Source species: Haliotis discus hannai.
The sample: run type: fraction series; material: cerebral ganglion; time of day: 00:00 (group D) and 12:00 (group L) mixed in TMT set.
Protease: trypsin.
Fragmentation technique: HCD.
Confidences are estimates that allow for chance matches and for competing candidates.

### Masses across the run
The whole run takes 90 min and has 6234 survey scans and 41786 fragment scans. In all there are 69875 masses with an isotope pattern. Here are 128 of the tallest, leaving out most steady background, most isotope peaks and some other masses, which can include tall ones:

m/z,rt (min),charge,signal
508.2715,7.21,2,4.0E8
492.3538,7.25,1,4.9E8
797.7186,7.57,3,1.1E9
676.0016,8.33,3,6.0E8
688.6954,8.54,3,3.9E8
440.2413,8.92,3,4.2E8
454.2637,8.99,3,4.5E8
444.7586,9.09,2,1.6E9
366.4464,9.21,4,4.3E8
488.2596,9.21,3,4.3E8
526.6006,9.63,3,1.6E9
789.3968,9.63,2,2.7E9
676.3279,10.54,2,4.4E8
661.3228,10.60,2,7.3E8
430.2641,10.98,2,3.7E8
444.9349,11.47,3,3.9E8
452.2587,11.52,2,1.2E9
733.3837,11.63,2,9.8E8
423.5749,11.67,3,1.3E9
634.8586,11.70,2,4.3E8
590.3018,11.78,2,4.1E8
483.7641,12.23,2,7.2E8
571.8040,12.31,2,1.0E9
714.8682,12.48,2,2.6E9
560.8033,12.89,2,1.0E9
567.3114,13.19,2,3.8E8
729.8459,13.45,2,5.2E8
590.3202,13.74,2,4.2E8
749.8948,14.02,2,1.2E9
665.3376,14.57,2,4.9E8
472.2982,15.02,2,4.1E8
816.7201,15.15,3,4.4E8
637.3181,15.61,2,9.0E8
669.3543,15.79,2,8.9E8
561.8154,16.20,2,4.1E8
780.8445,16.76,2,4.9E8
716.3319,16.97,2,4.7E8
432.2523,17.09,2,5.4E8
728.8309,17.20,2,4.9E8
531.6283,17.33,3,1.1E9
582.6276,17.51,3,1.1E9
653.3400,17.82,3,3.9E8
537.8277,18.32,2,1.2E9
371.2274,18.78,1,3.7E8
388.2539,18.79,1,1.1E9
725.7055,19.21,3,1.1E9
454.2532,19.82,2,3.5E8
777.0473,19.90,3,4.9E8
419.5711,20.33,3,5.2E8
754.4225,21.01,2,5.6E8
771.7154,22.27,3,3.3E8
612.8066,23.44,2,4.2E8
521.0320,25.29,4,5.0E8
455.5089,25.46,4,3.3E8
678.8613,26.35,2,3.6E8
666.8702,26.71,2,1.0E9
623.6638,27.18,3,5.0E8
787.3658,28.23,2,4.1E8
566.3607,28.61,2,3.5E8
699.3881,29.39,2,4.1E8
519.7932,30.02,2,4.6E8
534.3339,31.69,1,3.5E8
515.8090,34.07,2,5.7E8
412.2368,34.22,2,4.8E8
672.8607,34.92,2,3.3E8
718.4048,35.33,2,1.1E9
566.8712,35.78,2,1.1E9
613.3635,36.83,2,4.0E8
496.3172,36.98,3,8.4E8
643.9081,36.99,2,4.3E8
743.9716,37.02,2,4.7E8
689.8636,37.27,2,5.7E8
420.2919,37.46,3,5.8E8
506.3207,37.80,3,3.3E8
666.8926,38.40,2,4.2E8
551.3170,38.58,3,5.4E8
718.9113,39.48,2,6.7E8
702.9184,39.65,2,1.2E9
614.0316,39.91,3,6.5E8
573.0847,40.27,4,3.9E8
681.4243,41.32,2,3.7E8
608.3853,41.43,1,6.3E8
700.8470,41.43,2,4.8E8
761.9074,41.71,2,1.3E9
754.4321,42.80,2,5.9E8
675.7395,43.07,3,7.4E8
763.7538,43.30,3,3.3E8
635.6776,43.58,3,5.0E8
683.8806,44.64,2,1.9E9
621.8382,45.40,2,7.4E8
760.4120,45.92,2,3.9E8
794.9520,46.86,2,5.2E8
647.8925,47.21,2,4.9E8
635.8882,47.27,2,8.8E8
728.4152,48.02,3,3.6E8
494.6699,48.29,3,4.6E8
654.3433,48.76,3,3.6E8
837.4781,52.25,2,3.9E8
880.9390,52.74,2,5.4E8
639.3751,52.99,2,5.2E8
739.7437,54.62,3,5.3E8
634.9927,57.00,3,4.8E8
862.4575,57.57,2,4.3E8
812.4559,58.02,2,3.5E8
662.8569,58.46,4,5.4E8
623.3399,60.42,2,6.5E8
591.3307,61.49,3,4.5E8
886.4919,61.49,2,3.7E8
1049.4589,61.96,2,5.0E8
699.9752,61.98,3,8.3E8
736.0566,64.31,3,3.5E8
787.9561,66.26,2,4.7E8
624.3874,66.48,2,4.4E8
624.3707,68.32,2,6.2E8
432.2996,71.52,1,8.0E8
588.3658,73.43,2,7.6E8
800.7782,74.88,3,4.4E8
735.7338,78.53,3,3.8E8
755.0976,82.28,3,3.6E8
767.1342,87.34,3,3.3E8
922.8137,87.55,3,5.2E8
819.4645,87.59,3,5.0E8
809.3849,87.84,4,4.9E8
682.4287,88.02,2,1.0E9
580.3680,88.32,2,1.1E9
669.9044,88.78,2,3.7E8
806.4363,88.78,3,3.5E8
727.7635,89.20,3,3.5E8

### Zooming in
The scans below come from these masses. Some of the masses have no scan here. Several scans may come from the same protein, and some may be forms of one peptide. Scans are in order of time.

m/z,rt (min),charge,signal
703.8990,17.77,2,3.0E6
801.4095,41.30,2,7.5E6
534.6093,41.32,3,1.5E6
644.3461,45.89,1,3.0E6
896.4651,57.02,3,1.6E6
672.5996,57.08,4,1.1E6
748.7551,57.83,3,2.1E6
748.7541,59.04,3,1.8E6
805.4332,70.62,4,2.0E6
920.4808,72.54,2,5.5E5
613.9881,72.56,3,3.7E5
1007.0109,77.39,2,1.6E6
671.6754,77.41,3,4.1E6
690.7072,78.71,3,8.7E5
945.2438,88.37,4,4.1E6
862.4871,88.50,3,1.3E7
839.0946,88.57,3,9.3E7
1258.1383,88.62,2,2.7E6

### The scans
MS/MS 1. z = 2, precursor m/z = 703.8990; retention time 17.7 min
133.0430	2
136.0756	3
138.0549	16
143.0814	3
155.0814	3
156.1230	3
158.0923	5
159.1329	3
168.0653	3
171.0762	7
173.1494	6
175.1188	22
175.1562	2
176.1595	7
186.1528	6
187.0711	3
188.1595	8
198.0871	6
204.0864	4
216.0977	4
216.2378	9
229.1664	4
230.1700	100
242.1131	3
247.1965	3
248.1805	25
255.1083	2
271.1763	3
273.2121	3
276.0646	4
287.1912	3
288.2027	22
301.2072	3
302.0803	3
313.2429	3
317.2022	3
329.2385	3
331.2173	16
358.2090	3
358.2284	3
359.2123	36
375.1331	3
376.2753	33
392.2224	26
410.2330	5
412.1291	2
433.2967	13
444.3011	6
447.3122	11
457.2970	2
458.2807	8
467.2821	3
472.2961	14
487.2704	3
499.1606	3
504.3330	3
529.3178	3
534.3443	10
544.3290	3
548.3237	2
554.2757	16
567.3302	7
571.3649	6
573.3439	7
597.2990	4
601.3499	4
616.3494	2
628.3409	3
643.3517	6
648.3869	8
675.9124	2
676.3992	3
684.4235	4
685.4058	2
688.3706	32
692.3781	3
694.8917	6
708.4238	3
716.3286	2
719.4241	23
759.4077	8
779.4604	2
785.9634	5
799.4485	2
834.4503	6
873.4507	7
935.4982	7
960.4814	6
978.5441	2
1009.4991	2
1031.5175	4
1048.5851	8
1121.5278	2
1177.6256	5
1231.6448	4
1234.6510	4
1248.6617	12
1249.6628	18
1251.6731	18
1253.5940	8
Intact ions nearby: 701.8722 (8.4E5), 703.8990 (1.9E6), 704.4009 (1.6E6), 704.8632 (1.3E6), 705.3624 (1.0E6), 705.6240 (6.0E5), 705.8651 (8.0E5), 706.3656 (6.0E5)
Best candidate: [TMT6plex]-Q[Deamidated]LTDANSAK[TMT6plex]
Reliability: firm
Ions assigned:
230.1700 → intact tag
331.2173 → a1+
359.2123 → b1+
376.2753 → y1+
444.3011 → a2+
447.3122 → y2+
472.2961 → b2+
534.3443 → y3+
573.3439 → b3+
648.3869 → y4+
688.3706 → b4+
694.8917 → precursor-H2O++
719.4241 → y5+
759.4077 → b5+
834.4503 → y6+
873.4507 → b6+
935.4982 → y7+
960.4814 → b7+
1031.5175 → b8+
1048.5851 → y8+

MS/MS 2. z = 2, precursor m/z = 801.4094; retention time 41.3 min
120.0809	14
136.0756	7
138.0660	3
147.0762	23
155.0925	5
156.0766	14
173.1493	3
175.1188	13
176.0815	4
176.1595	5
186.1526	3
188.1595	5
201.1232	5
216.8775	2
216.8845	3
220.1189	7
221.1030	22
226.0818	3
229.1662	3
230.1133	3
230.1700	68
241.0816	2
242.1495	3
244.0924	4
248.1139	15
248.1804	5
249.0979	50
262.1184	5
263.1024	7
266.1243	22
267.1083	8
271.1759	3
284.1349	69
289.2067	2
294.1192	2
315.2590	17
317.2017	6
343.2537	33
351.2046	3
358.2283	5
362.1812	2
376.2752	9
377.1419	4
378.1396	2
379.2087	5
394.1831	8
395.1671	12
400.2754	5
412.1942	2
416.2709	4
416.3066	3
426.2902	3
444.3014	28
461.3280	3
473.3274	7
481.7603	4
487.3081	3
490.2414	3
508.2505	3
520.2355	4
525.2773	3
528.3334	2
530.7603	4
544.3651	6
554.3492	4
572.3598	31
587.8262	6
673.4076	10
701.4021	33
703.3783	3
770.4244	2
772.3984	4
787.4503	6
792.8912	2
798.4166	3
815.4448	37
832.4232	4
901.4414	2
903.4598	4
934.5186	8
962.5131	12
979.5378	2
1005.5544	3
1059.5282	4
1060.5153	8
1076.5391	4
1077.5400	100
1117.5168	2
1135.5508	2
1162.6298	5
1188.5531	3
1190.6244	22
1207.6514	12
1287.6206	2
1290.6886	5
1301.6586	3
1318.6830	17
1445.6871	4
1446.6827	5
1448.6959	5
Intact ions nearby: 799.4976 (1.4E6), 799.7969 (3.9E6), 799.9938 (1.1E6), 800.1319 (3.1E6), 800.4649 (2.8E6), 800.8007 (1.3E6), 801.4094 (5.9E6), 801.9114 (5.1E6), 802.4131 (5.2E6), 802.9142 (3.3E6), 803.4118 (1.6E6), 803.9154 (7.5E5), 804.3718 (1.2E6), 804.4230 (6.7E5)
Best candidate: [TMT6plex]-LTQENFDLQHQ
Reliability: firm
Ions assigned:
120.0809 → immonium F
147.0762 → y1+
226.0818 → EN-H2O internal
230.1133 → TQ internal
230.1700 → intact tag
242.1495 → LQ internal
244.0924 → EN internal
262.1184 → NF internal
263.1024 → FD internal
266.1243 → y2-H2O+
267.1083 → y2-NH3+
284.1349 → y2+
315.2590 → a1+
343.2537 → b1+
377.1419 → NFD internal
379.2087 → LQH internal
394.1831 → y3-H2O+
395.1671 → y3-NH3+
412.1942 → y3+
416.3066 → a2+
426.2902 → b2-H2O+
444.3014 → b2+
508.2505 → y4-NH3+
525.2773 → y4+
544.3651 → a3+
554.3492 → b3-H2O+
572.3598 → b3+
673.4076 → a4+
701.4021 → b4+
787.4503 → a5+
792.8912 → precursor-NH3++
798.4166 → b5-NH3+
815.4448 → b5+
934.5186 → a6+
962.5131 → b6+
1059.5282 → b7-H2O+
1060.5153 → b7-NH3+
1077.5400 → b7+
1162.6298 → a8+
1190.6244 → b8+
1290.6886 → a9+
1301.6586 → b9-NH3+
1318.6830 → b9+

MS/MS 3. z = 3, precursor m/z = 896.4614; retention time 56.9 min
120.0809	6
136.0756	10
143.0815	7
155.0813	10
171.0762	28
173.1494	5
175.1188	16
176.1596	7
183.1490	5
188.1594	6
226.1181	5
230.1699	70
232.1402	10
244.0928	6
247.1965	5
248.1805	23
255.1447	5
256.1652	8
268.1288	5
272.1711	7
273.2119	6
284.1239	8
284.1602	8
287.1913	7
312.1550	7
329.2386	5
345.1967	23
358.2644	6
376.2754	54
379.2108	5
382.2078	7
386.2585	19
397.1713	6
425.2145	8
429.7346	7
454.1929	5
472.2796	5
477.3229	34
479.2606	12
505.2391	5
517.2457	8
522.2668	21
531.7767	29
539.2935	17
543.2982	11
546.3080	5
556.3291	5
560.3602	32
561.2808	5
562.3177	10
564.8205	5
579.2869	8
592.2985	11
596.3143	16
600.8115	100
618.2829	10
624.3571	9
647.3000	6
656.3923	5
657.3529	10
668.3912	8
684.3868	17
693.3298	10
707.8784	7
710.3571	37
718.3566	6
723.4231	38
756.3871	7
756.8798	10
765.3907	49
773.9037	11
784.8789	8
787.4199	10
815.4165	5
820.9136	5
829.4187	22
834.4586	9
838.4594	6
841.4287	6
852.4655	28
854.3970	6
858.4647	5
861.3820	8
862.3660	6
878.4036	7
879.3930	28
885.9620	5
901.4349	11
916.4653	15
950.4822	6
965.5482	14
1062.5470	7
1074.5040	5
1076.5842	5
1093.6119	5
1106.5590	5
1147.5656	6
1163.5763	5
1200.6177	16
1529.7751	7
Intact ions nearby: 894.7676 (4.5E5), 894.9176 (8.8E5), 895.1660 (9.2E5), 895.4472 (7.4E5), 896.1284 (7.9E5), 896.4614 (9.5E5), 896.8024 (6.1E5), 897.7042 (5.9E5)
Best candidate: [TMT6plex]-RNQETINDLTDQLEYM[Oxidation]TK[TMT6plex] with an M+1 precursor
Reliability: firm
Ions assigned:
136.0756 → immonium Y
230.1699 → intact tag
358.2644 → y1-H2O+
376.2754 → y1+
379.2108 → b4++
429.7346 → b5++
477.3229 → y2+
543.2982 → b7++
560.3602 → y3-CH4SO+
592.2985 → b8-NH3++
600.8115 → b8++
624.3571 → y3+
657.3529 → b9++
707.8784 → b10++
723.4231 → y4-CH4SO+
756.3871 → b11-H2O++
756.8798 → b11-NH3++
765.3907 → b11++
787.4199 → y4+
820.9136 → b12-NH3++
829.4187 → b12++
841.4287 → b5-NH3+
852.4655 → y5-CH4SO+
858.4647 → b5+
885.9620 → b13++
916.4653 → y5+
950.4822 → b14++
965.5482 → y6-CH4SO+
1093.6119 → y7-CH4SO+
1200.6177 → b8+
1529.7751 → b11+

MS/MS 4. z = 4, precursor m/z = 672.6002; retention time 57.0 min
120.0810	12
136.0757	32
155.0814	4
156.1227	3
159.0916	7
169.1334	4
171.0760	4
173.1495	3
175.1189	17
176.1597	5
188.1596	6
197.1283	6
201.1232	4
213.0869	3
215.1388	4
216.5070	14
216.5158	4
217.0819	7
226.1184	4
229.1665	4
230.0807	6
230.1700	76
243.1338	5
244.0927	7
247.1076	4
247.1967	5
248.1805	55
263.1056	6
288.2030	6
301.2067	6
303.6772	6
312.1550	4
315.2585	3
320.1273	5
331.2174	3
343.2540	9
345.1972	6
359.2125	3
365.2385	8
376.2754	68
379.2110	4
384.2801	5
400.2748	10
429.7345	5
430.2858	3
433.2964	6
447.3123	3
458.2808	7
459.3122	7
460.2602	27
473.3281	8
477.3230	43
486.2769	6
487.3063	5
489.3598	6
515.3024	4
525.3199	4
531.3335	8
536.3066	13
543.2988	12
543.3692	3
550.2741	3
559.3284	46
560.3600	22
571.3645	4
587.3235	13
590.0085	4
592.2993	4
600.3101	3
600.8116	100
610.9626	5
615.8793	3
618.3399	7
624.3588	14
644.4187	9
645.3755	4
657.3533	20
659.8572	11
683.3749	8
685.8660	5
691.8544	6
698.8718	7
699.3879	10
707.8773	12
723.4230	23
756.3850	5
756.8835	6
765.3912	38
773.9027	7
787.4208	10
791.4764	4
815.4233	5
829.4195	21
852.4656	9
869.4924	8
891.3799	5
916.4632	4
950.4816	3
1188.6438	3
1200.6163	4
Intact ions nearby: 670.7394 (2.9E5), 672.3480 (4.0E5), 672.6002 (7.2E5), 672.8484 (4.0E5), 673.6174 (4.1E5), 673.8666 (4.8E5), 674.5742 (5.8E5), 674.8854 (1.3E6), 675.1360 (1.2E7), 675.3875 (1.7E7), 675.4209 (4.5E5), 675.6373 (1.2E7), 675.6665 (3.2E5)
Best candidate: [TMT6plex]-RNQETINDLTDQLEYM[Oxidation]TK[TMT6plex] with an M+1 precursor
Reliability: firm
Ions assigned:
136.0757 → immonium Y
230.1700 → intact tag
303.6772 → y3-H2O++
376.2754 → y1+
379.2110 → b4++
429.7345 → b5++
459.3122 → y2-H2O+
477.3230 → y2+
486.2769 → b6++
543.2988 → b7++
560.3600 → y3-CH4SO+
592.2993 → b8-NH3++
600.8116 → b8++
624.3588 → y3+
657.3533 → b9++
698.8718 → b10-H2O++
707.8773 → b10++
723.4230 → y4-CH4SO+
756.3850 → b11-H2O++
756.8835 → b11-NH3++
765.3912 → b11++
787.4208 → y4+
829.4195 → b12++
852.4656 → y5-CH4SO+
916.4632 → y5+
950.4816 → b14++
1200.6163 → b8+

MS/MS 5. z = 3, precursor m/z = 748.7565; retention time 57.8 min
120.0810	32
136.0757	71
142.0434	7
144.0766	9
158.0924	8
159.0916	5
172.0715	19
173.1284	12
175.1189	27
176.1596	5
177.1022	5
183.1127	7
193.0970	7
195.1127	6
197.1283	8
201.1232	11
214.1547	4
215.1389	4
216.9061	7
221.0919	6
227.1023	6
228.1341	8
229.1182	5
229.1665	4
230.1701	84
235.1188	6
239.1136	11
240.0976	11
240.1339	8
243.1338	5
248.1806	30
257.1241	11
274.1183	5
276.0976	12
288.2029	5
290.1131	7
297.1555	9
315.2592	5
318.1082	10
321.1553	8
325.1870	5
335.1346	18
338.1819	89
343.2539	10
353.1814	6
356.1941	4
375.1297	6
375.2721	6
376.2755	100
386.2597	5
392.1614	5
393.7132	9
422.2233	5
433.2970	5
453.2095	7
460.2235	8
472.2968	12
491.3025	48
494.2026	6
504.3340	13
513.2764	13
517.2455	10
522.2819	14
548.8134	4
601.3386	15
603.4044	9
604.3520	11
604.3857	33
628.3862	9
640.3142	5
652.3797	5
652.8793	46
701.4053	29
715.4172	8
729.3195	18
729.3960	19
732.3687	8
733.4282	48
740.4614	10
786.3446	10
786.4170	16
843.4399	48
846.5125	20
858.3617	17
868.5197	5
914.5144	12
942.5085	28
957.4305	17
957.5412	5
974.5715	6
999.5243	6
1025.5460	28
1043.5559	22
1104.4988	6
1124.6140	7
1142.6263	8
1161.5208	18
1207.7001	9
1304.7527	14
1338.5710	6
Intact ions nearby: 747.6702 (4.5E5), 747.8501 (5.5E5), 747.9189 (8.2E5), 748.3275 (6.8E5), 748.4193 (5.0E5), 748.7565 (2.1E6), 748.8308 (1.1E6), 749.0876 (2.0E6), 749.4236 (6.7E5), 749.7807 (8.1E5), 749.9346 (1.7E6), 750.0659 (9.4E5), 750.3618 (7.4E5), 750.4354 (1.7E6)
Best candidate: [TMT6plex]-LEEQGGVTVQQIEIN[Deamidated]K[TMT6plex]
Reliability: firm
Ions assigned:
230.1701 → intact tag
315.2592 → a1+
343.2539 → b1+
356.1941 → VQQ internal
376.2755 → y1+
472.2968 → b2+
491.3025 → y2+
601.3386 → b3+
604.3857 → y3+
701.4053 → y10++
715.4172 → y4-H2O+
729.3960 → b4+
733.4282 → y4+
786.4170 → b5+
843.4399 → b6+
846.5125 → y5+
914.5144 → a7+
942.5085 → b7+
957.5412 → y6-NH3+
974.5715 → y6+
1025.5460 → b8-H2O+
1043.5559 → b8+
1124.6140 → b9-H2O+
1142.6263 → b9+

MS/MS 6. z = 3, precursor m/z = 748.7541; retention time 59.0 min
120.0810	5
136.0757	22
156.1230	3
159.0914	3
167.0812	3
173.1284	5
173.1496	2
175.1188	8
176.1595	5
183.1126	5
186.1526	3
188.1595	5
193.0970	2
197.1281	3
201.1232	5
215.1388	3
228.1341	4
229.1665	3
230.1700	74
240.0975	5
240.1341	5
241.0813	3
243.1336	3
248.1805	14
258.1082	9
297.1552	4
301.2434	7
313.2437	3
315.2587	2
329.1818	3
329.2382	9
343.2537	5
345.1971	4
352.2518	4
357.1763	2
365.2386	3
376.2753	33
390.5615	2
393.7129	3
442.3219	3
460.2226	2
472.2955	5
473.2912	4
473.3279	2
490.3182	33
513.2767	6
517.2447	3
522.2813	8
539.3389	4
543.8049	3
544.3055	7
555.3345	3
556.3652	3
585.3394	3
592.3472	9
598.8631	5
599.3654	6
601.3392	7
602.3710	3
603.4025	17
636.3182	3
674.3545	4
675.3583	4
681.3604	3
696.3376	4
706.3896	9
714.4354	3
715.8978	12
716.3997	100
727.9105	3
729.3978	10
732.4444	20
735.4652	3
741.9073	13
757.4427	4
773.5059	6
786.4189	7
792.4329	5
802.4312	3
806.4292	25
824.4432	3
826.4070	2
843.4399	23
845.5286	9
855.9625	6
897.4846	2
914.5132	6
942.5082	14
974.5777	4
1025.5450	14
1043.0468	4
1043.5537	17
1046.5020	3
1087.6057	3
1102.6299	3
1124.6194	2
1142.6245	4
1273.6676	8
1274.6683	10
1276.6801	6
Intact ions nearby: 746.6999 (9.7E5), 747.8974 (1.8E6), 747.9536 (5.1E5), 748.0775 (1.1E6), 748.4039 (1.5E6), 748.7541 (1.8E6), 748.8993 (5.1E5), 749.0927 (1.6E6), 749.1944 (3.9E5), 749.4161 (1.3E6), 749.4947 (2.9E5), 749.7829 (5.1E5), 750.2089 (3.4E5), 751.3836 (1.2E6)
Same precursor as scan 5. A modification may sit on another residue here, which would move the fragments between the two sites. The peaks in common include scan 5's b4+, b5+, b6+, b7+, b8+, b9+, y1+ and y6+.
Best candidate: [TMT6plex]-LEEQGGVTVQQ[Deamidated]IEINK[TMT6plex]
Reliability: fair
Alternative assignments: [TMT6plex]-LEEQGGVTVQ[Deamidated]QIEINK[TMT6plex] - speculative
The peaks do not settle the modification site.
Ions assigned, taking the likeliest candidate:
230.1700 → intact tag
315.2587 → a1+
329.1818 → TVQ internal
343.2537 → b1+
357.1763 → VQQ[Deamidated] internal
376.2753 → y1+
472.2955 → b2+
473.2912 → y2-NH3+
490.3182 → y2+
592.3472 → y8-H2O++
601.3392 → b3+
603.4025 → y3+
714.4354 → y4-H2O+
729.3978 → b4+
732.4444 → y4+
786.4189 → b5+
826.4070 → b6-NH3+
843.4399 → b6+
845.5286 → y5+
914.5132 → a7+
942.5082 → b7+
974.5777 → y6+
1025.5450 → b8-H2O+
1043.5537 → b8+
1102.6299 → y7+
1124.6194 → b9-H2O+
1142.6245 → b9+

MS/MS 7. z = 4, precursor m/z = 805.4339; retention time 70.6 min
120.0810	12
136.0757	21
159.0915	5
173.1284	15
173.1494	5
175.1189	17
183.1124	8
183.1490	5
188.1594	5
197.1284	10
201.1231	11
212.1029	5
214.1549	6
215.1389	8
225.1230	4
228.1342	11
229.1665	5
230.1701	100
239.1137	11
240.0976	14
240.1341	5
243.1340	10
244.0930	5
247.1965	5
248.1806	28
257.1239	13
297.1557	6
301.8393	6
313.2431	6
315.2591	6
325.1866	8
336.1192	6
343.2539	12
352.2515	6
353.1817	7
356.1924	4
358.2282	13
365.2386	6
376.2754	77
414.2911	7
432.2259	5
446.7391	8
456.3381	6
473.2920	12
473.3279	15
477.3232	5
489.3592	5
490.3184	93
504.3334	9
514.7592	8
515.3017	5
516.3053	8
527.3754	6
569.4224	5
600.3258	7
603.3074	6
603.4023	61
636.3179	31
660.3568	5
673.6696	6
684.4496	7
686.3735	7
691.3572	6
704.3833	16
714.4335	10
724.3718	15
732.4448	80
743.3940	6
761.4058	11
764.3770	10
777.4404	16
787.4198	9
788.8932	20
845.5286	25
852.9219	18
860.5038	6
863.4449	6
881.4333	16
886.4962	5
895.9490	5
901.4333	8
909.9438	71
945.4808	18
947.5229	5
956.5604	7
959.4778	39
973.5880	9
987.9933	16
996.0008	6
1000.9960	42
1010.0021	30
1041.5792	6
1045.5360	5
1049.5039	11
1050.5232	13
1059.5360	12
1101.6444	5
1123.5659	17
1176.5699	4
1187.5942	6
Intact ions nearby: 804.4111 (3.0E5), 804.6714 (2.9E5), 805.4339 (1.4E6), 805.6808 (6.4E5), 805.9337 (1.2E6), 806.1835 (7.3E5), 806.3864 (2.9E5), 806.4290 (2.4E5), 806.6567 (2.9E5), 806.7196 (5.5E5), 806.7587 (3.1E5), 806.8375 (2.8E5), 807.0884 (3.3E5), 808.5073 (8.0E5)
Best candidate: [TMT6plex]-QYDQVADRLEEQGGVTVQQIEINK[TMT6plex]
Reliability: firm
Ions assigned:
136.0757 → immonium Y
173.1284 → VT-CO internal
183.1124 → VT-H2O internal
201.1231 → VT internal
215.1389 → LE-CO internal
225.1230 → LE-H2O internal
228.1342 → QV internal
230.1701 → intact tag
243.1340 → LE internal
244.0930 → DQ internal
257.1239 → QQ internal
356.1924 → VQQ internal
358.2282 → b1+
376.2754 → y1+
473.2920 → y2-NH3+
490.3184 → y2+
603.3074 → b8++
603.4023 → y3+
636.3179 → b3+
714.4335 → y4-H2O+
724.3718 → b10++
732.4448 → y4+
764.3770 → b4+
788.8932 → b11++
845.5286 → y5+
852.9219 → b12++
863.4449 → b5+
881.4333 → b13++
886.4962 → y14++
901.4333 → b14-NH3++
909.9438 → b14++
956.5604 → y6-NH3+
959.4778 → b15++
973.5880 → y6+
1000.9960 → b16-H2O++
1010.0021 → b16++
1049.5039 → b7+
1050.5232 → b17-H2O++
1059.5360 → b17++
1101.6444 → y7+
1123.5659 → b18++
1187.5942 → b19++

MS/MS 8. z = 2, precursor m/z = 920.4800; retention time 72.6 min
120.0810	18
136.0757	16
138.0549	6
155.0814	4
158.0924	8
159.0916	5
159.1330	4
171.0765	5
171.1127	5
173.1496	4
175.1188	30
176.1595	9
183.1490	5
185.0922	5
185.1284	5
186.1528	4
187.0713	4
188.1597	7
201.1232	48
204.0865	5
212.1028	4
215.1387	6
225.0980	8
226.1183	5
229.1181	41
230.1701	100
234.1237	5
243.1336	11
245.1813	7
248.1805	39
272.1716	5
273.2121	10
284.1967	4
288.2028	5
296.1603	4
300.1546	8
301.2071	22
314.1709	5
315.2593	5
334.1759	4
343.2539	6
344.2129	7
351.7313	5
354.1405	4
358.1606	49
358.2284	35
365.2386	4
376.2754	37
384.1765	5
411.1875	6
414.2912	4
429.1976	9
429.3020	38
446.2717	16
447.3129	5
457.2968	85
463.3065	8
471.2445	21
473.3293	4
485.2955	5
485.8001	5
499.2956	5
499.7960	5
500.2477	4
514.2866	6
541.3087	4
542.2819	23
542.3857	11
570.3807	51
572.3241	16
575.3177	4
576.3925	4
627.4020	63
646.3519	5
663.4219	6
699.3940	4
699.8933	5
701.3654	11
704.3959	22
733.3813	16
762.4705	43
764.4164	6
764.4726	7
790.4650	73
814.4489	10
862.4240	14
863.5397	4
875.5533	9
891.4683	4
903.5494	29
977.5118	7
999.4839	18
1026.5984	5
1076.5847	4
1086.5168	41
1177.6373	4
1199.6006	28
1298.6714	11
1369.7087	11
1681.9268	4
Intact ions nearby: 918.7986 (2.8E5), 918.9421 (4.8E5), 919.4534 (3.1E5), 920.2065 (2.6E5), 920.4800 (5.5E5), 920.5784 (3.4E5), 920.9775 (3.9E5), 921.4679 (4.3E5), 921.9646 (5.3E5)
Best candidate: DLELAVISHESAEASLR
Reliability: firm
Ions assigned:
158.0924 → y1-NH3+
175.1188 → y1+
201.1232 → a2+
229.1181 → b2+
284.1967 → LAV internal
288.2028 → y2+
296.1603 → ELA-H2O internal
314.1709 → ELA internal
354.1405 → SHE internal
358.1606 → b3+
446.2717 → y4+
471.2445 → b4+
500.2477 → y9++
514.2866 → a5+
542.2819 → b5+
575.3177 → y5+
646.3519 → y6+
733.3813 → y7+
862.4240 → y8+
999.4839 → y9+
1086.5168 → y10+
1199.6006 → y11+
1298.6714 → y12+
1369.7087 → y13+

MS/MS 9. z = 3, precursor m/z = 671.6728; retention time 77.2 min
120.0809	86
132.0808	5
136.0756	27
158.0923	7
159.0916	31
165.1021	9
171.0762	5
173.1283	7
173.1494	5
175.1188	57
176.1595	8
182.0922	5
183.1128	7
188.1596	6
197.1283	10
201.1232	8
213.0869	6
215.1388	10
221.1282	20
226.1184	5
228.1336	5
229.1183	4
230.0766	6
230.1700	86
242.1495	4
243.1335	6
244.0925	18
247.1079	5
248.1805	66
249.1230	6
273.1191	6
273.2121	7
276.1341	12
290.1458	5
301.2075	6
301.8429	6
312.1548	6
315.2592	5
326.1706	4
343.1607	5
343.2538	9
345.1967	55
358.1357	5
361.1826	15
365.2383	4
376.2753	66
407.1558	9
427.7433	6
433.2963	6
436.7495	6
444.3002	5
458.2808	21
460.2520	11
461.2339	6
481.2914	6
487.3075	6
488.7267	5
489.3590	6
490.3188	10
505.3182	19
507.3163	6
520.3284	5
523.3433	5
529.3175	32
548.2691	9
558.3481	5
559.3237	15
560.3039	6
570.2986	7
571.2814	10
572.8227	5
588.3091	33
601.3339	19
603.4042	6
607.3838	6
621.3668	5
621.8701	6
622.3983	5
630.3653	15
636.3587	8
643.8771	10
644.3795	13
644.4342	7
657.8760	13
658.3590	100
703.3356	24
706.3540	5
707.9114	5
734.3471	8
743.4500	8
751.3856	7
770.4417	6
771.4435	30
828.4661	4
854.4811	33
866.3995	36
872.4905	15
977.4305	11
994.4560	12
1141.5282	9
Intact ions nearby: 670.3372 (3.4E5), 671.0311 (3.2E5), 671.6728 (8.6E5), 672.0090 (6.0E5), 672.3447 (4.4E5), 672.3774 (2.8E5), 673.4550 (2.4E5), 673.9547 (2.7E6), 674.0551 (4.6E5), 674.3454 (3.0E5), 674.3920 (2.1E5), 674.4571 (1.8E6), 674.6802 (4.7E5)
Best candidate: [TMT6plex]-N[Deamidated]LAEITFQYDQVADR
Reliability: firm
Ions assigned:
120.0809 → immonium F
136.0756 → immonium Y
158.0923 → y1-NH3+
175.1188 → y1+
197.1283 → IT-H2O internal
215.1388 → IT internal
221.1282 → TF-CO internal
228.1336 → QV internal
230.1700 → intact tag
243.1335 → EI internal
244.0925 → DQ internal
249.1230 → TF internal
273.1191 → y2-NH3+
276.1341 → FQ internal
290.1458 → y2+
343.1607 → DQV internal
345.1967 → b1+
361.1826 → y3+
407.1558 → QYD internal
458.2808 → b2+
460.2520 → y4+
488.7267 → y8-H2O++
529.3175 → b3+
570.2986 → y5-H2O+
571.2814 → y5-NH3+
588.3091 → y5+
630.3653 → a4+
658.3590 → b4+
703.3356 → y6+
734.3471 → y12-NH3++
743.4500 → a5+
771.4435 → b5+
854.4811 → b6-H2O+
866.3995 → y7+
872.4905 → b6+
977.4305 → y8-NH3+
994.4560 → y8+
1141.5282 → y9+

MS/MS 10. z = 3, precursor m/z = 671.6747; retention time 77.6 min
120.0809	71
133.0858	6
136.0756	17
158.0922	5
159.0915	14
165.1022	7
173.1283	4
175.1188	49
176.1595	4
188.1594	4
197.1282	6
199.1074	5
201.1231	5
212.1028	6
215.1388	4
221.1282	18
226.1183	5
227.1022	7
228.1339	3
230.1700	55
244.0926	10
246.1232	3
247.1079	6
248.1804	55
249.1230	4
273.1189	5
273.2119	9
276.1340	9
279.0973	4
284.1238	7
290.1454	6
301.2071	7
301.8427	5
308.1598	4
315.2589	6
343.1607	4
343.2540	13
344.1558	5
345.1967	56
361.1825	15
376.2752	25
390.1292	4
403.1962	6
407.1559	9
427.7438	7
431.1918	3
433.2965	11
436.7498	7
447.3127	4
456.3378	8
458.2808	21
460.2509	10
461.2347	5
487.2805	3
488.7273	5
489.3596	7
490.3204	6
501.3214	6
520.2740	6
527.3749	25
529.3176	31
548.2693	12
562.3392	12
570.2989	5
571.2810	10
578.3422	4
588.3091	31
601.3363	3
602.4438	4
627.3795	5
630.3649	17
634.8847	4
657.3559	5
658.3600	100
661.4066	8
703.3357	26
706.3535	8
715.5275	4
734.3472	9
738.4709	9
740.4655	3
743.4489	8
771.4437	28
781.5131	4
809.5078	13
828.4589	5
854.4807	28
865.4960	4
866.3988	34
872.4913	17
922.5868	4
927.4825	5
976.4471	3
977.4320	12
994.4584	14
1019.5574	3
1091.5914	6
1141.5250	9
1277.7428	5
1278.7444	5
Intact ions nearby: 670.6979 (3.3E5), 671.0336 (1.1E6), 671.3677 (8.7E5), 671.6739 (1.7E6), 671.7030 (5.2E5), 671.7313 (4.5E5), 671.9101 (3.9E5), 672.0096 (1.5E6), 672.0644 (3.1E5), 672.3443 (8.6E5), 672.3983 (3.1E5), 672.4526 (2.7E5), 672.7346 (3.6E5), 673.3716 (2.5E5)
Same precursor as scan 9 and at about the same time. Shared peaks include that scan's y2+, y3+, y4+, y5+, y6+, y7+, y8+ and y9+.
Best candidate: [TMT6plex]-N[Deamidated]LAEITFQYDQVADR
Reliability: firm
Ions assigned:
120.0809 → immonium F
136.0756 → immonium Y
158.0922 → y1-NH3+
175.1188 → y1+
197.1282 → IT-H2O internal
215.1388 → IT internal
221.1282 → TF-CO internal
228.1339 → QV internal
230.1700 → intact tag
244.0926 → DQ internal
249.1230 → TF internal
273.1189 → y2-NH3+
276.1340 → FQ internal
279.0973 → YD internal
290.1454 → y2+
343.1607 → DQV internal
344.1558 → y3-NH3+
345.1967 → b1+
361.1825 → y3+
407.1559 → QYD internal
458.2808 → b2+
460.2509 → y4+
488.7273 → y8-H2O++
501.3214 → a3+
529.3176 → b3+
570.2989 → y5-H2O+
571.2810 → y5-NH3+
588.3091 → y5+
630.3649 → a4+
658.3600 → b4+
703.3357 → y6+
734.3472 → y12-NH3++
743.4489 → a5+
771.4437 → b5+
854.4807 → b6-H2O+
866.3988 → y7+
872.4913 → b6+
976.4471 → y8-H2O+
977.4320 → y8-NH3+
994.4584 → y8+
1019.5574 → b7+
1141.5250 → y9+

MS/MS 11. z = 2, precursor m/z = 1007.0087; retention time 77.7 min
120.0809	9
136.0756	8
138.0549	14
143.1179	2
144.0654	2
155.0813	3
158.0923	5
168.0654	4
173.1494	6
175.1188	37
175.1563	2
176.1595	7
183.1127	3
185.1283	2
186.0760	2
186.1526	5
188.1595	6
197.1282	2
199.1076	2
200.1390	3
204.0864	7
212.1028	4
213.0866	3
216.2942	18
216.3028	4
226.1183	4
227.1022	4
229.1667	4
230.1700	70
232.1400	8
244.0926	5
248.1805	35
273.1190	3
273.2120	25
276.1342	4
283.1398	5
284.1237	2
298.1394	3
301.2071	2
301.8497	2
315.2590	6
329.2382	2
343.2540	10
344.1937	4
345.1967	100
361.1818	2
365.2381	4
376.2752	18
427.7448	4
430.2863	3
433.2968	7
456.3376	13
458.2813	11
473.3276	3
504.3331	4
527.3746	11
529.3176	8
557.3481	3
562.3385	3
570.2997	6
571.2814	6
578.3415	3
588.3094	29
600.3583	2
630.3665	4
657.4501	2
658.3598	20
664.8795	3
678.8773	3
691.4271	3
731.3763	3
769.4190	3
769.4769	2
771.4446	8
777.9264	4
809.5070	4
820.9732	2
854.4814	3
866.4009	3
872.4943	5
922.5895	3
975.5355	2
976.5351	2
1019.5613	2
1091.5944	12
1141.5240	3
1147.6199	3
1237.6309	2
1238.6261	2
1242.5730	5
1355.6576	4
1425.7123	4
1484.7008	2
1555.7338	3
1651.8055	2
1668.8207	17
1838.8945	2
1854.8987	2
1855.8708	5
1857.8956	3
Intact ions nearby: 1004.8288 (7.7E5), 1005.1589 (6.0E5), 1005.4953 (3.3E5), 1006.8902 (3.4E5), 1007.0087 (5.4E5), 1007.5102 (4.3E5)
Same neutral mass as scan 10, at another charge and at about the same time. The peaks in common include that scan's b5+, b6+, b7+, y1+, y3+, y5+, y7+ and y9+.
Best candidate: [TMT6plex]-N[Deamidated]LAEITFQYDQVADR
Reliability: firm
Ions assigned:
120.0809 → immonium F
136.0756 → immonium Y
158.0923 → y1-NH3+
175.1188 → y1+
185.1283 → LA internal
230.1700 → intact tag
244.0926 → DQ internal
273.1190 → y2-NH3+
276.1342 → FQ internal
345.1967 → b1+
361.1818 → y3+
430.2863 → a2+
458.2813 → b2+
529.3176 → b3+
570.2997 → y5-H2O+
571.2814 → y5-NH3+
588.3094 → y5+
630.3665 → a4+
658.3598 → b4+
771.4446 → b5+
854.4814 → b6-H2O+
866.4009 → y7+
872.4943 → b6+
1019.5613 → b7+
1141.5240 → y9+
1147.6199 → b8+
1242.5730 → y10+
1355.6576 → y11+
1425.7123 → b10+
1484.7008 → y12+
1555.7338 → y13+
1651.8055 → y14-NH3+
1668.8207 → y14+
1838.8945 → b14+

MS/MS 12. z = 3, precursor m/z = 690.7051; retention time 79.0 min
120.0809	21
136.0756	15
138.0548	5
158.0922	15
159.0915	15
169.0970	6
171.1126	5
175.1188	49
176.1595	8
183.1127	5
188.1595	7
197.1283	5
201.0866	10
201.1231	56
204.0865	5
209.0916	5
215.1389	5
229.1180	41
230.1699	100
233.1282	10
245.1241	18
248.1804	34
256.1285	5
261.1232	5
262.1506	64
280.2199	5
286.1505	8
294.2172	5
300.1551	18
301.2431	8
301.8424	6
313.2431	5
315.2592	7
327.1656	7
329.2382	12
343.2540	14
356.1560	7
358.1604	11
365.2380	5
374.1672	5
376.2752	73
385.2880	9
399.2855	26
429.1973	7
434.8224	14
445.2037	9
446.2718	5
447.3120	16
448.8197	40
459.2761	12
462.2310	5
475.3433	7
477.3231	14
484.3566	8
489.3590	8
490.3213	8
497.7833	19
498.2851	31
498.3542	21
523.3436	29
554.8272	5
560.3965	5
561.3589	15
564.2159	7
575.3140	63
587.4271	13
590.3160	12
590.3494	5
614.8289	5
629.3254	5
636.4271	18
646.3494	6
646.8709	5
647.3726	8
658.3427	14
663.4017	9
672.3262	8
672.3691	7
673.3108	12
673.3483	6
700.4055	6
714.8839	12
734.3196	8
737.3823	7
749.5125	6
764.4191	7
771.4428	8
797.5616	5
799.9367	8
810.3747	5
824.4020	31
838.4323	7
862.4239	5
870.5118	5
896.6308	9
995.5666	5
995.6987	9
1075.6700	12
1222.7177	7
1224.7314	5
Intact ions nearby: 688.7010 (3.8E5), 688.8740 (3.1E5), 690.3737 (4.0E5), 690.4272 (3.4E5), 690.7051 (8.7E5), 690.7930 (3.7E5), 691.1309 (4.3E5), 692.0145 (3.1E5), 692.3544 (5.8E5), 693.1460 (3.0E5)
Best candidate: [TMT6plex]-DLELAVISHESAEASLR with an M+1 precursor
Reliability: tentative
Ions assigned:
158.0922 → y1-NH3+
175.1188 → y1+
230.1699 → intact tag
446.2718 → y4+
575.3140 → y5+
629.3254 → y6-NH3+
646.3494 → y6+
700.4055 → b4+
771.4428 → b5+
862.4239 → y8+
870.5118 → b6+

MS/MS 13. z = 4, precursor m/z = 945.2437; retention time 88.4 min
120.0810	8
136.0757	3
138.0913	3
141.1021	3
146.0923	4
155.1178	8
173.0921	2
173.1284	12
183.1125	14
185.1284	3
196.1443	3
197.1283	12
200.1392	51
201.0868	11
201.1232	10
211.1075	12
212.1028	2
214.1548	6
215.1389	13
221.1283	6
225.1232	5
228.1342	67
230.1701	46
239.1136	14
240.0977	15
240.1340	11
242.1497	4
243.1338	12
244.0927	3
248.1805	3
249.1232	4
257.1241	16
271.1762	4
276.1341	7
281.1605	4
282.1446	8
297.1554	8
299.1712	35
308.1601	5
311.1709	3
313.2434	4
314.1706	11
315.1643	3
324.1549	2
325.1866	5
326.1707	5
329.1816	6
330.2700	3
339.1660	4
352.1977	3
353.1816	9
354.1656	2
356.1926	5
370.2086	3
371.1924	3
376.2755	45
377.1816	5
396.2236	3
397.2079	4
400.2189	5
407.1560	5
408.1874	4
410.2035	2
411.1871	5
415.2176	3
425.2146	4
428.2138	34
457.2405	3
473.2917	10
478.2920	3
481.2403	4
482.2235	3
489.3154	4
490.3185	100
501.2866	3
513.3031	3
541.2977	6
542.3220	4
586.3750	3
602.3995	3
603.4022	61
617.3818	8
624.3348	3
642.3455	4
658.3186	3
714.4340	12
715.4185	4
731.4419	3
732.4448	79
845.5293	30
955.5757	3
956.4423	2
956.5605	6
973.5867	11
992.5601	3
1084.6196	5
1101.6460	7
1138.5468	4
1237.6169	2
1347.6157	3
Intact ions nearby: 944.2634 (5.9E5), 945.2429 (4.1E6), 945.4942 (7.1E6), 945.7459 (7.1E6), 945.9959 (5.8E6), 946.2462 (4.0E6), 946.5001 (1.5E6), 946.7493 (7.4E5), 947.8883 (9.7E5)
Against scan 7, this peptide measures about 559.24 Da heavier. Shared peaks include that scan's y1+, y2+, y3+, y4+, y5+, y6+ and y7+.
Best candidate: NLAEITFQYDQVADRLEEQGGVTVQQIEINK[TMT6plex]
Reliability: good
Ions assigned:
120.0810 → immonium F
136.0757 → immonium Y
173.0921 → AE-CO internal
173.1284 → VT-CO internal
183.1125 → VT-H2O internal
185.1284 → LA internal
197.1283 → IT-H2O internal
200.1392 → a2+
201.0868 → AE internal
201.1232 → VT internal
211.1075 → b2-NH3+
214.1548 → QI-CO internal
215.1389 → IT internal
221.1283 → TF-CO internal
225.1232 → EI-H2O internal
228.1342 → b2+
230.1701 → intact tag
242.1497 → QI internal
243.1338 → EI internal
244.0927 → DQ internal
249.1232 → TF internal
257.1241 → QQ internal
271.1762 → a3+
276.1341 → FQ internal
281.1605 → b3-H2O+
282.1446 → b3-NH3+
299.1712 → b3+
311.1709 → TVQ-H2O internal
314.1706 → LAE internal
315.1643 → GGVT internal
329.1816 → TVQ internal
353.1816 → QIE-H2O internal
356.1926 → VQQ internal
370.2086 → QQI internal
371.1924 → QIE internal
376.2755 → y1+
377.1816 → TFQ internal
400.2189 → a4+
407.1560 → QYD internal
410.2035 → b4-H2O+
411.1871 → b4-NH3+
415.2176 → AEIT internal
428.2138 → b4+
457.2405 → TVQQ internal
473.2917 → y2-NH3+
478.2920 → y6-H2O++
490.3185 → y2+
513.3031 → a5+
541.2977 → b5+
542.3220 → y7-H2O++
586.3750 → y3-NH3+
603.4022 → y3+
624.3348 → b6-H2O+
642.3455 → b6+
714.4340 → y4-H2O+
715.4185 → y4-NH3+
732.4448 → y4+
845.5293 → y5+
955.5757 → y6-H2O+
956.5605 → y6-NH3+
973.5867 → y6+
1084.6196 → y7-NH3+
1101.6460 → y7+

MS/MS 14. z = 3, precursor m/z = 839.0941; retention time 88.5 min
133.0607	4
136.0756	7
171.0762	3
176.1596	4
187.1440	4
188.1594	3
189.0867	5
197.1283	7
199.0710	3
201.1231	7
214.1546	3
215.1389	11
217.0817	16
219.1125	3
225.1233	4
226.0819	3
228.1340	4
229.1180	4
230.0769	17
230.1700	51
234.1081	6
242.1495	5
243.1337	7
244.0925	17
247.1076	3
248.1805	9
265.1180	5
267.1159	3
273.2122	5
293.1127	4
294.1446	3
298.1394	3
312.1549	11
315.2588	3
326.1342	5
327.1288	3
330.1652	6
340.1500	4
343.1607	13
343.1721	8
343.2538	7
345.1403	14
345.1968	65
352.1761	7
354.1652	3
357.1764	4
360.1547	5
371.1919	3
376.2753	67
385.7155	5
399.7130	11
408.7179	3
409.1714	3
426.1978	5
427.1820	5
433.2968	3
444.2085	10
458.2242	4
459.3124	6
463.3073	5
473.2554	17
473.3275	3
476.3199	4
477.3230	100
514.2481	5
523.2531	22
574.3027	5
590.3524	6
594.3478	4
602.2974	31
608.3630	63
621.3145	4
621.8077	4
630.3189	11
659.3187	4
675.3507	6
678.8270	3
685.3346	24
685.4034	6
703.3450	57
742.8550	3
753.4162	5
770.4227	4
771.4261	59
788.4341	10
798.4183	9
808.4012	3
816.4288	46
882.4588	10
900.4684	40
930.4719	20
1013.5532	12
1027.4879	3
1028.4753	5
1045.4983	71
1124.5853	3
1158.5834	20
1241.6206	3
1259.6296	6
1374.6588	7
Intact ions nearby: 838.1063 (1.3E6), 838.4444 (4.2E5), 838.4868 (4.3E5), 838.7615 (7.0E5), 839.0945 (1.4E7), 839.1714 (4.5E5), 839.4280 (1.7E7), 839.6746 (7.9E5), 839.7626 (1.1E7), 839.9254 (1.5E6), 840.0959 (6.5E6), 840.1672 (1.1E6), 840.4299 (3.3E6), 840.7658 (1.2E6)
Best candidate: [TMT6plex]-N[Deamidated]QETINDLTDQLEYMTK[TMT6plex]
Reliability: firm
Ions assigned:
136.0756 → immonium Y
187.1440 → TI-CO internal
189.0867 → TD-CO internal
197.1283 → TI-H2O internal
199.0710 → TD-H2O internal
201.1231 → DL-CO internal
214.1546 → QL-CO internal
215.1389 → TI internal
217.0817 → TD internal
225.1233 → LE-H2O internal
228.1340 → IN internal
229.1180 → DL internal
230.0769 → ND internal
230.1700 → intact tag
242.1495 → QL internal
243.1337 → LE internal
244.0925 → DQ internal
265.1180 → EY-CO internal
293.1127 → EY internal
312.1549 → DLT-H2O internal
327.1288 → TDQ-H2O internal
330.1652 → DLT internal
343.1607 → IND internal
345.1403 → TDQ internal
345.1968 → b1+
357.1764 → DQL internal
371.1919 → QLE internal
376.2753 → y1+
444.2085 → TIND internal
458.2242 → ETIN internal
459.3124 → y2-H2O+
473.2554 → b2+
477.3230 → y2+
574.3027 → a3+
590.3524 → y3-H2O+
602.2974 → b3+
608.3630 → y3+
675.3507 → a4+
685.3346 → b4-H2O+
703.3450 → b4+
753.4162 → y4-H2O+
771.4261 → y4+
788.4341 → a5+
798.4183 → b5-H2O+
816.4288 → b5+
882.4588 → y5-H2O+
900.4684 → y5+
930.4719 → b6+
1013.5532 → y6+
1027.4879 → b7-H2O+
1028.4753 → b7-NH3+
1045.4983 → b7+
1124.5853 → y7-NH3+
1158.5834 → b8+
1241.6206 → b9-H2O+
1259.6296 → b9+
1374.6588 → b10+

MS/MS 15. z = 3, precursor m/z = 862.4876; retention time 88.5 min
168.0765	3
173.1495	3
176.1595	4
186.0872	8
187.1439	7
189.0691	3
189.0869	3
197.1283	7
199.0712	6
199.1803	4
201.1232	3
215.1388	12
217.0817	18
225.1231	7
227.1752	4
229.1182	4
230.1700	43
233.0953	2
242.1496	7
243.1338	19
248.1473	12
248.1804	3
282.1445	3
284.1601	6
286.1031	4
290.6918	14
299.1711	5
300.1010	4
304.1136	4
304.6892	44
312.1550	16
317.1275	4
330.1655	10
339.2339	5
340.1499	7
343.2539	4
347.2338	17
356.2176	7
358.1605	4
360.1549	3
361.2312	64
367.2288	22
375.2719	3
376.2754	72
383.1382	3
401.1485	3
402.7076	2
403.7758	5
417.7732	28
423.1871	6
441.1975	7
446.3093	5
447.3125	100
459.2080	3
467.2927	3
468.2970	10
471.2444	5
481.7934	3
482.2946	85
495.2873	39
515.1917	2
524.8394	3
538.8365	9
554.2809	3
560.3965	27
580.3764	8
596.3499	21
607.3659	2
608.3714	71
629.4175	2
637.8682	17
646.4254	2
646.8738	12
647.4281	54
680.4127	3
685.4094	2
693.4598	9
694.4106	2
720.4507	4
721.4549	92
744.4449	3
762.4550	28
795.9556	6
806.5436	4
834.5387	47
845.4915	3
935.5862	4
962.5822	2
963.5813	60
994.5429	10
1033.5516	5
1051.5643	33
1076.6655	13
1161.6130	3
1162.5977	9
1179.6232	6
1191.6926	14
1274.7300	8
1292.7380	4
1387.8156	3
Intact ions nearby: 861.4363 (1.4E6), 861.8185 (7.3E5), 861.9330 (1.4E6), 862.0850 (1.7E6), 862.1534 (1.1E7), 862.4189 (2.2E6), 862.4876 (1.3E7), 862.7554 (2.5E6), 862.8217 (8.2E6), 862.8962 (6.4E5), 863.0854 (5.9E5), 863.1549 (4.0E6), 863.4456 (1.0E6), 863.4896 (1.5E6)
Best candidate: [TMT6plex]-HQLIIEIDTLQGMTDSLAK[TMT6plex] with an M+1 precursor
Reliability: firm
Ions assigned:
186.0872 → QG internal
187.1439 → TL-CO internal
189.0691 → GM internal
189.0869 → DT-CO internal
197.1283 → TL-H2O internal
199.0712 → DT-H2O internal
199.1803 → LI-CO internal
201.1232 → SL internal
215.1388 → TL internal
217.0817 → DT internal
225.1231 → IE-H2O internal
227.1752 → LI internal
229.1182 → ID internal
230.1700 → intact tag
233.0953 → MT internal
242.1496 → QL internal
243.1338 → IE internal
248.1473 → b2++
286.1031 → TDS-H2O internal
299.1711 → LQG internal
304.1136 → TDS internal
304.6892 → b3++
312.1550 → IDT-H2O internal
317.1275 → QGM internal
330.1655 → IDT internal
339.2339 → a1+
340.1499 → EID-H2O internal
356.2176 → IIE internal
358.1605 → EID internal
361.2312 → b4++
367.2288 → b1+
376.2754 → y1+
417.7732 → b5++
447.3125 → y2+
459.2080 → EIDT internal
467.2927 → a2+
471.2444 → IEID internal
482.2946 → b6++
495.2873 → b2+
538.8365 → b7++
560.3965 → y3+
580.3764 → a3+
596.3499 → b8++
608.3714 → b3+
629.4175 → y4-H2O+
637.8682 → b9-H2O++
646.8738 → b9++
647.4281 → y4+
693.4598 → a4+
694.4106 → b10-H2O++
721.4549 → b4+
744.4449 → y5-H2O+
762.4550 → y5+
795.9556 → b12++
806.5436 → a5+
834.5387 → b5+
845.4915 → y6-H2O+
935.5862 → a6+
963.5813 → b6+
994.5429 → y7+
1033.5516 → y8-H2O+
1051.5643 → y8+
1076.6655 → b7+
1161.6130 → y9-H2O+
1162.5977 → y9-NH3+
1179.6232 → y9+
1191.6926 → b8+
1274.7300 → b9-H2O+
1292.7380 → b9+
1387.8156 → b10-H2O+

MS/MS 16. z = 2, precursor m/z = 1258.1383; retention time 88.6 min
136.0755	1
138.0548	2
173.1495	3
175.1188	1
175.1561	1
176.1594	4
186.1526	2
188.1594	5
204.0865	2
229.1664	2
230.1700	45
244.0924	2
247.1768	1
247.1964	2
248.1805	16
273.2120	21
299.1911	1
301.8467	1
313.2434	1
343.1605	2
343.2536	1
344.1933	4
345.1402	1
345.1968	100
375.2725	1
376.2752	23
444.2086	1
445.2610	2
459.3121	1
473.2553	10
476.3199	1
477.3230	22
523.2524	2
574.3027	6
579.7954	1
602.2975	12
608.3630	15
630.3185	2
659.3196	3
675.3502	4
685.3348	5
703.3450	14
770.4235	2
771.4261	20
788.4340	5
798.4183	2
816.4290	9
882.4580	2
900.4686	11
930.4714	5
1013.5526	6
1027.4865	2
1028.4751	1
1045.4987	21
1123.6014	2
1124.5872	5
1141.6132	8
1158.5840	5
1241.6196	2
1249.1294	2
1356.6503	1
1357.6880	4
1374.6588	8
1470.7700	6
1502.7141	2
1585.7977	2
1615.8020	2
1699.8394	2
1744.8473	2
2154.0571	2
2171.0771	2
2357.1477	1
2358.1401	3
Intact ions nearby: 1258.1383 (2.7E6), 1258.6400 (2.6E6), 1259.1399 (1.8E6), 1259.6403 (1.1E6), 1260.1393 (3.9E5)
The same neutral mass as scan 14, in a different charge state and at about the same time. The peaks in common include scan 14's b8+, b10+, y1+, y2+, y3+, y4+, y5+ and y6+.
Best candidate: [TMT6plex]-N[Deamidated]QETINDLTDQLEYMTK[TMT6plex]
Reliability: firm
Ions assigned:
136.0755 → immonium Y
230.1700 → intact tag
244.0924 → DQ internal
343.1605 → IND internal
345.1402 → TDQ internal
345.1968 → b1+
376.2752 → y1+
444.2086 → TIND internal
445.2610 → a2+
459.3121 → y2-H2O+
473.2553 → b2+
477.3230 → y2+
574.3027 → a3+
602.2975 → b3+
608.3630 → y3+
675.3502 → a4+
685.3348 → b4-H2O+
703.3450 → b4+
771.4261 → y4+
788.4340 → a5+
798.4183 → b5-H2O+
816.4290 → b5+
882.4580 → y5-H2O+
900.4686 → y5+
930.4714 → b6+
1013.5526 → y6+
1027.4865 → b7-H2O+
1028.4751 → b7-NH3+
1045.4987 → b7+
1123.6014 → y7-H2O+
1124.5872 → y7-NH3+
1141.6132 → y7+
1158.5840 → b8+
1241.6196 → b9-H2O+
1249.1294 → precursor-H2O++
1356.6503 → b10-H2O+
1357.6880 → y9+
1374.6588 → b10+
1470.7700 → y10+
1502.7141 → b11+
1585.7977 → y11+
1615.8020 → b12+
1699.8394 → y12+
1744.8473 → b13+
2154.0571 → y16-NH3+
2171.0771 → y16+

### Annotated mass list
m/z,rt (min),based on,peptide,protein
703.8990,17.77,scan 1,[TMT6plex]-Q[Deamidated]LTDANSAK[TMT6plex],Paramyosin (A0A286QYA2)
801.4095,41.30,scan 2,[TMT6plex]-LTQENFDLQHQ,Paramyosin (A0A286QYA2)
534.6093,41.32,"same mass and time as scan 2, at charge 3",[TMT6plex]-LTQENFDLQHQ,Paramyosin (A0A286QYA2)
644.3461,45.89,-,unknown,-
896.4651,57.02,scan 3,[TMT6plex]-RNQETINDLTDQLEYM[Oxidation]TK[TMT6plex] with an M+1 precursor,Paramyosin (A0A286QYA2)
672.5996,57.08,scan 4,[TMT6plex]-RNQETINDLTDQLEYM[Oxidation]TK[TMT6plex] with an M+1 precursor,Paramyosin (A0A286QYA2)
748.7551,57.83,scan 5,[TMT6plex]-LEEQGGVTVQQIEIN[Deamidated]K[TMT6plex],Paramyosin (A0A286QYA2)
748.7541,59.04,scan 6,[TMT6plex]-LEEQGGVTVQQ[Deamidated]IEINK[TMT6plex] (site uncertain),Paramyosin (A0A286QYA2)
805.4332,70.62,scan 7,[TMT6plex]-QYDQVADRLEEQGGVTVQQIEINK[TMT6plex],Paramyosin (A0A286QYA2)
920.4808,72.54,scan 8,DLELAVISHESAEASLR,Paramyosin (A0A286QYA2)
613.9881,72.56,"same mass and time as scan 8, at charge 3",DLELAVISHESAEASLR,Paramyosin (A0A286QYA2)
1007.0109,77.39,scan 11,[TMT6plex]-N[Deamidated]LAEITFQYDQVADR,Paramyosin (A0A286QYA2)
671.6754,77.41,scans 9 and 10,[TMT6plex]-N[Deamidated]LAEITFQYDQVADR,Paramyosin (A0A286QYA2)
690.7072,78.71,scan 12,[TMT6plex]-DLELAVISHESAEASLR with an M+1 precursor (uncertain),"Paramyosin (A0A286QYA2), if the peptide is right"
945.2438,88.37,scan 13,NLAEITFQYDQVADRLEEQGGVTVQQIEINK[TMT6plex],Paramyosin (A0A286QYA2)
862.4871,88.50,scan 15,[TMT6plex]-HQLIIEIDTLQGMTDSLAK[TMT6plex] with an M+1 precursor,Paramyosin (A0A286QYA2)
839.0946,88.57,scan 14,[TMT6plex]-N[Deamidated]QETINDLTDQLEYMTK[TMT6plex],Paramyosin (A0A286QYA2)
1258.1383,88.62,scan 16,[TMT6plex]-N[Deamidated]QETINDLTDQLEYMTK[TMT6plex],Paramyosin (A0A286QYA2)

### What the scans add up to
- Scans 1, 2, 3, 4, 5, 6, 7, 8, 9, 10, 11, 13, 14, 15 and 16: 10 peptides of Paramyosin (A0A286QYA2, Haliotis discus). These scans cover residues 57-87, 99-115, 117-134, 144-162, 191-199 and 202-212 of its 860 residues. Scan 12 may belong here too.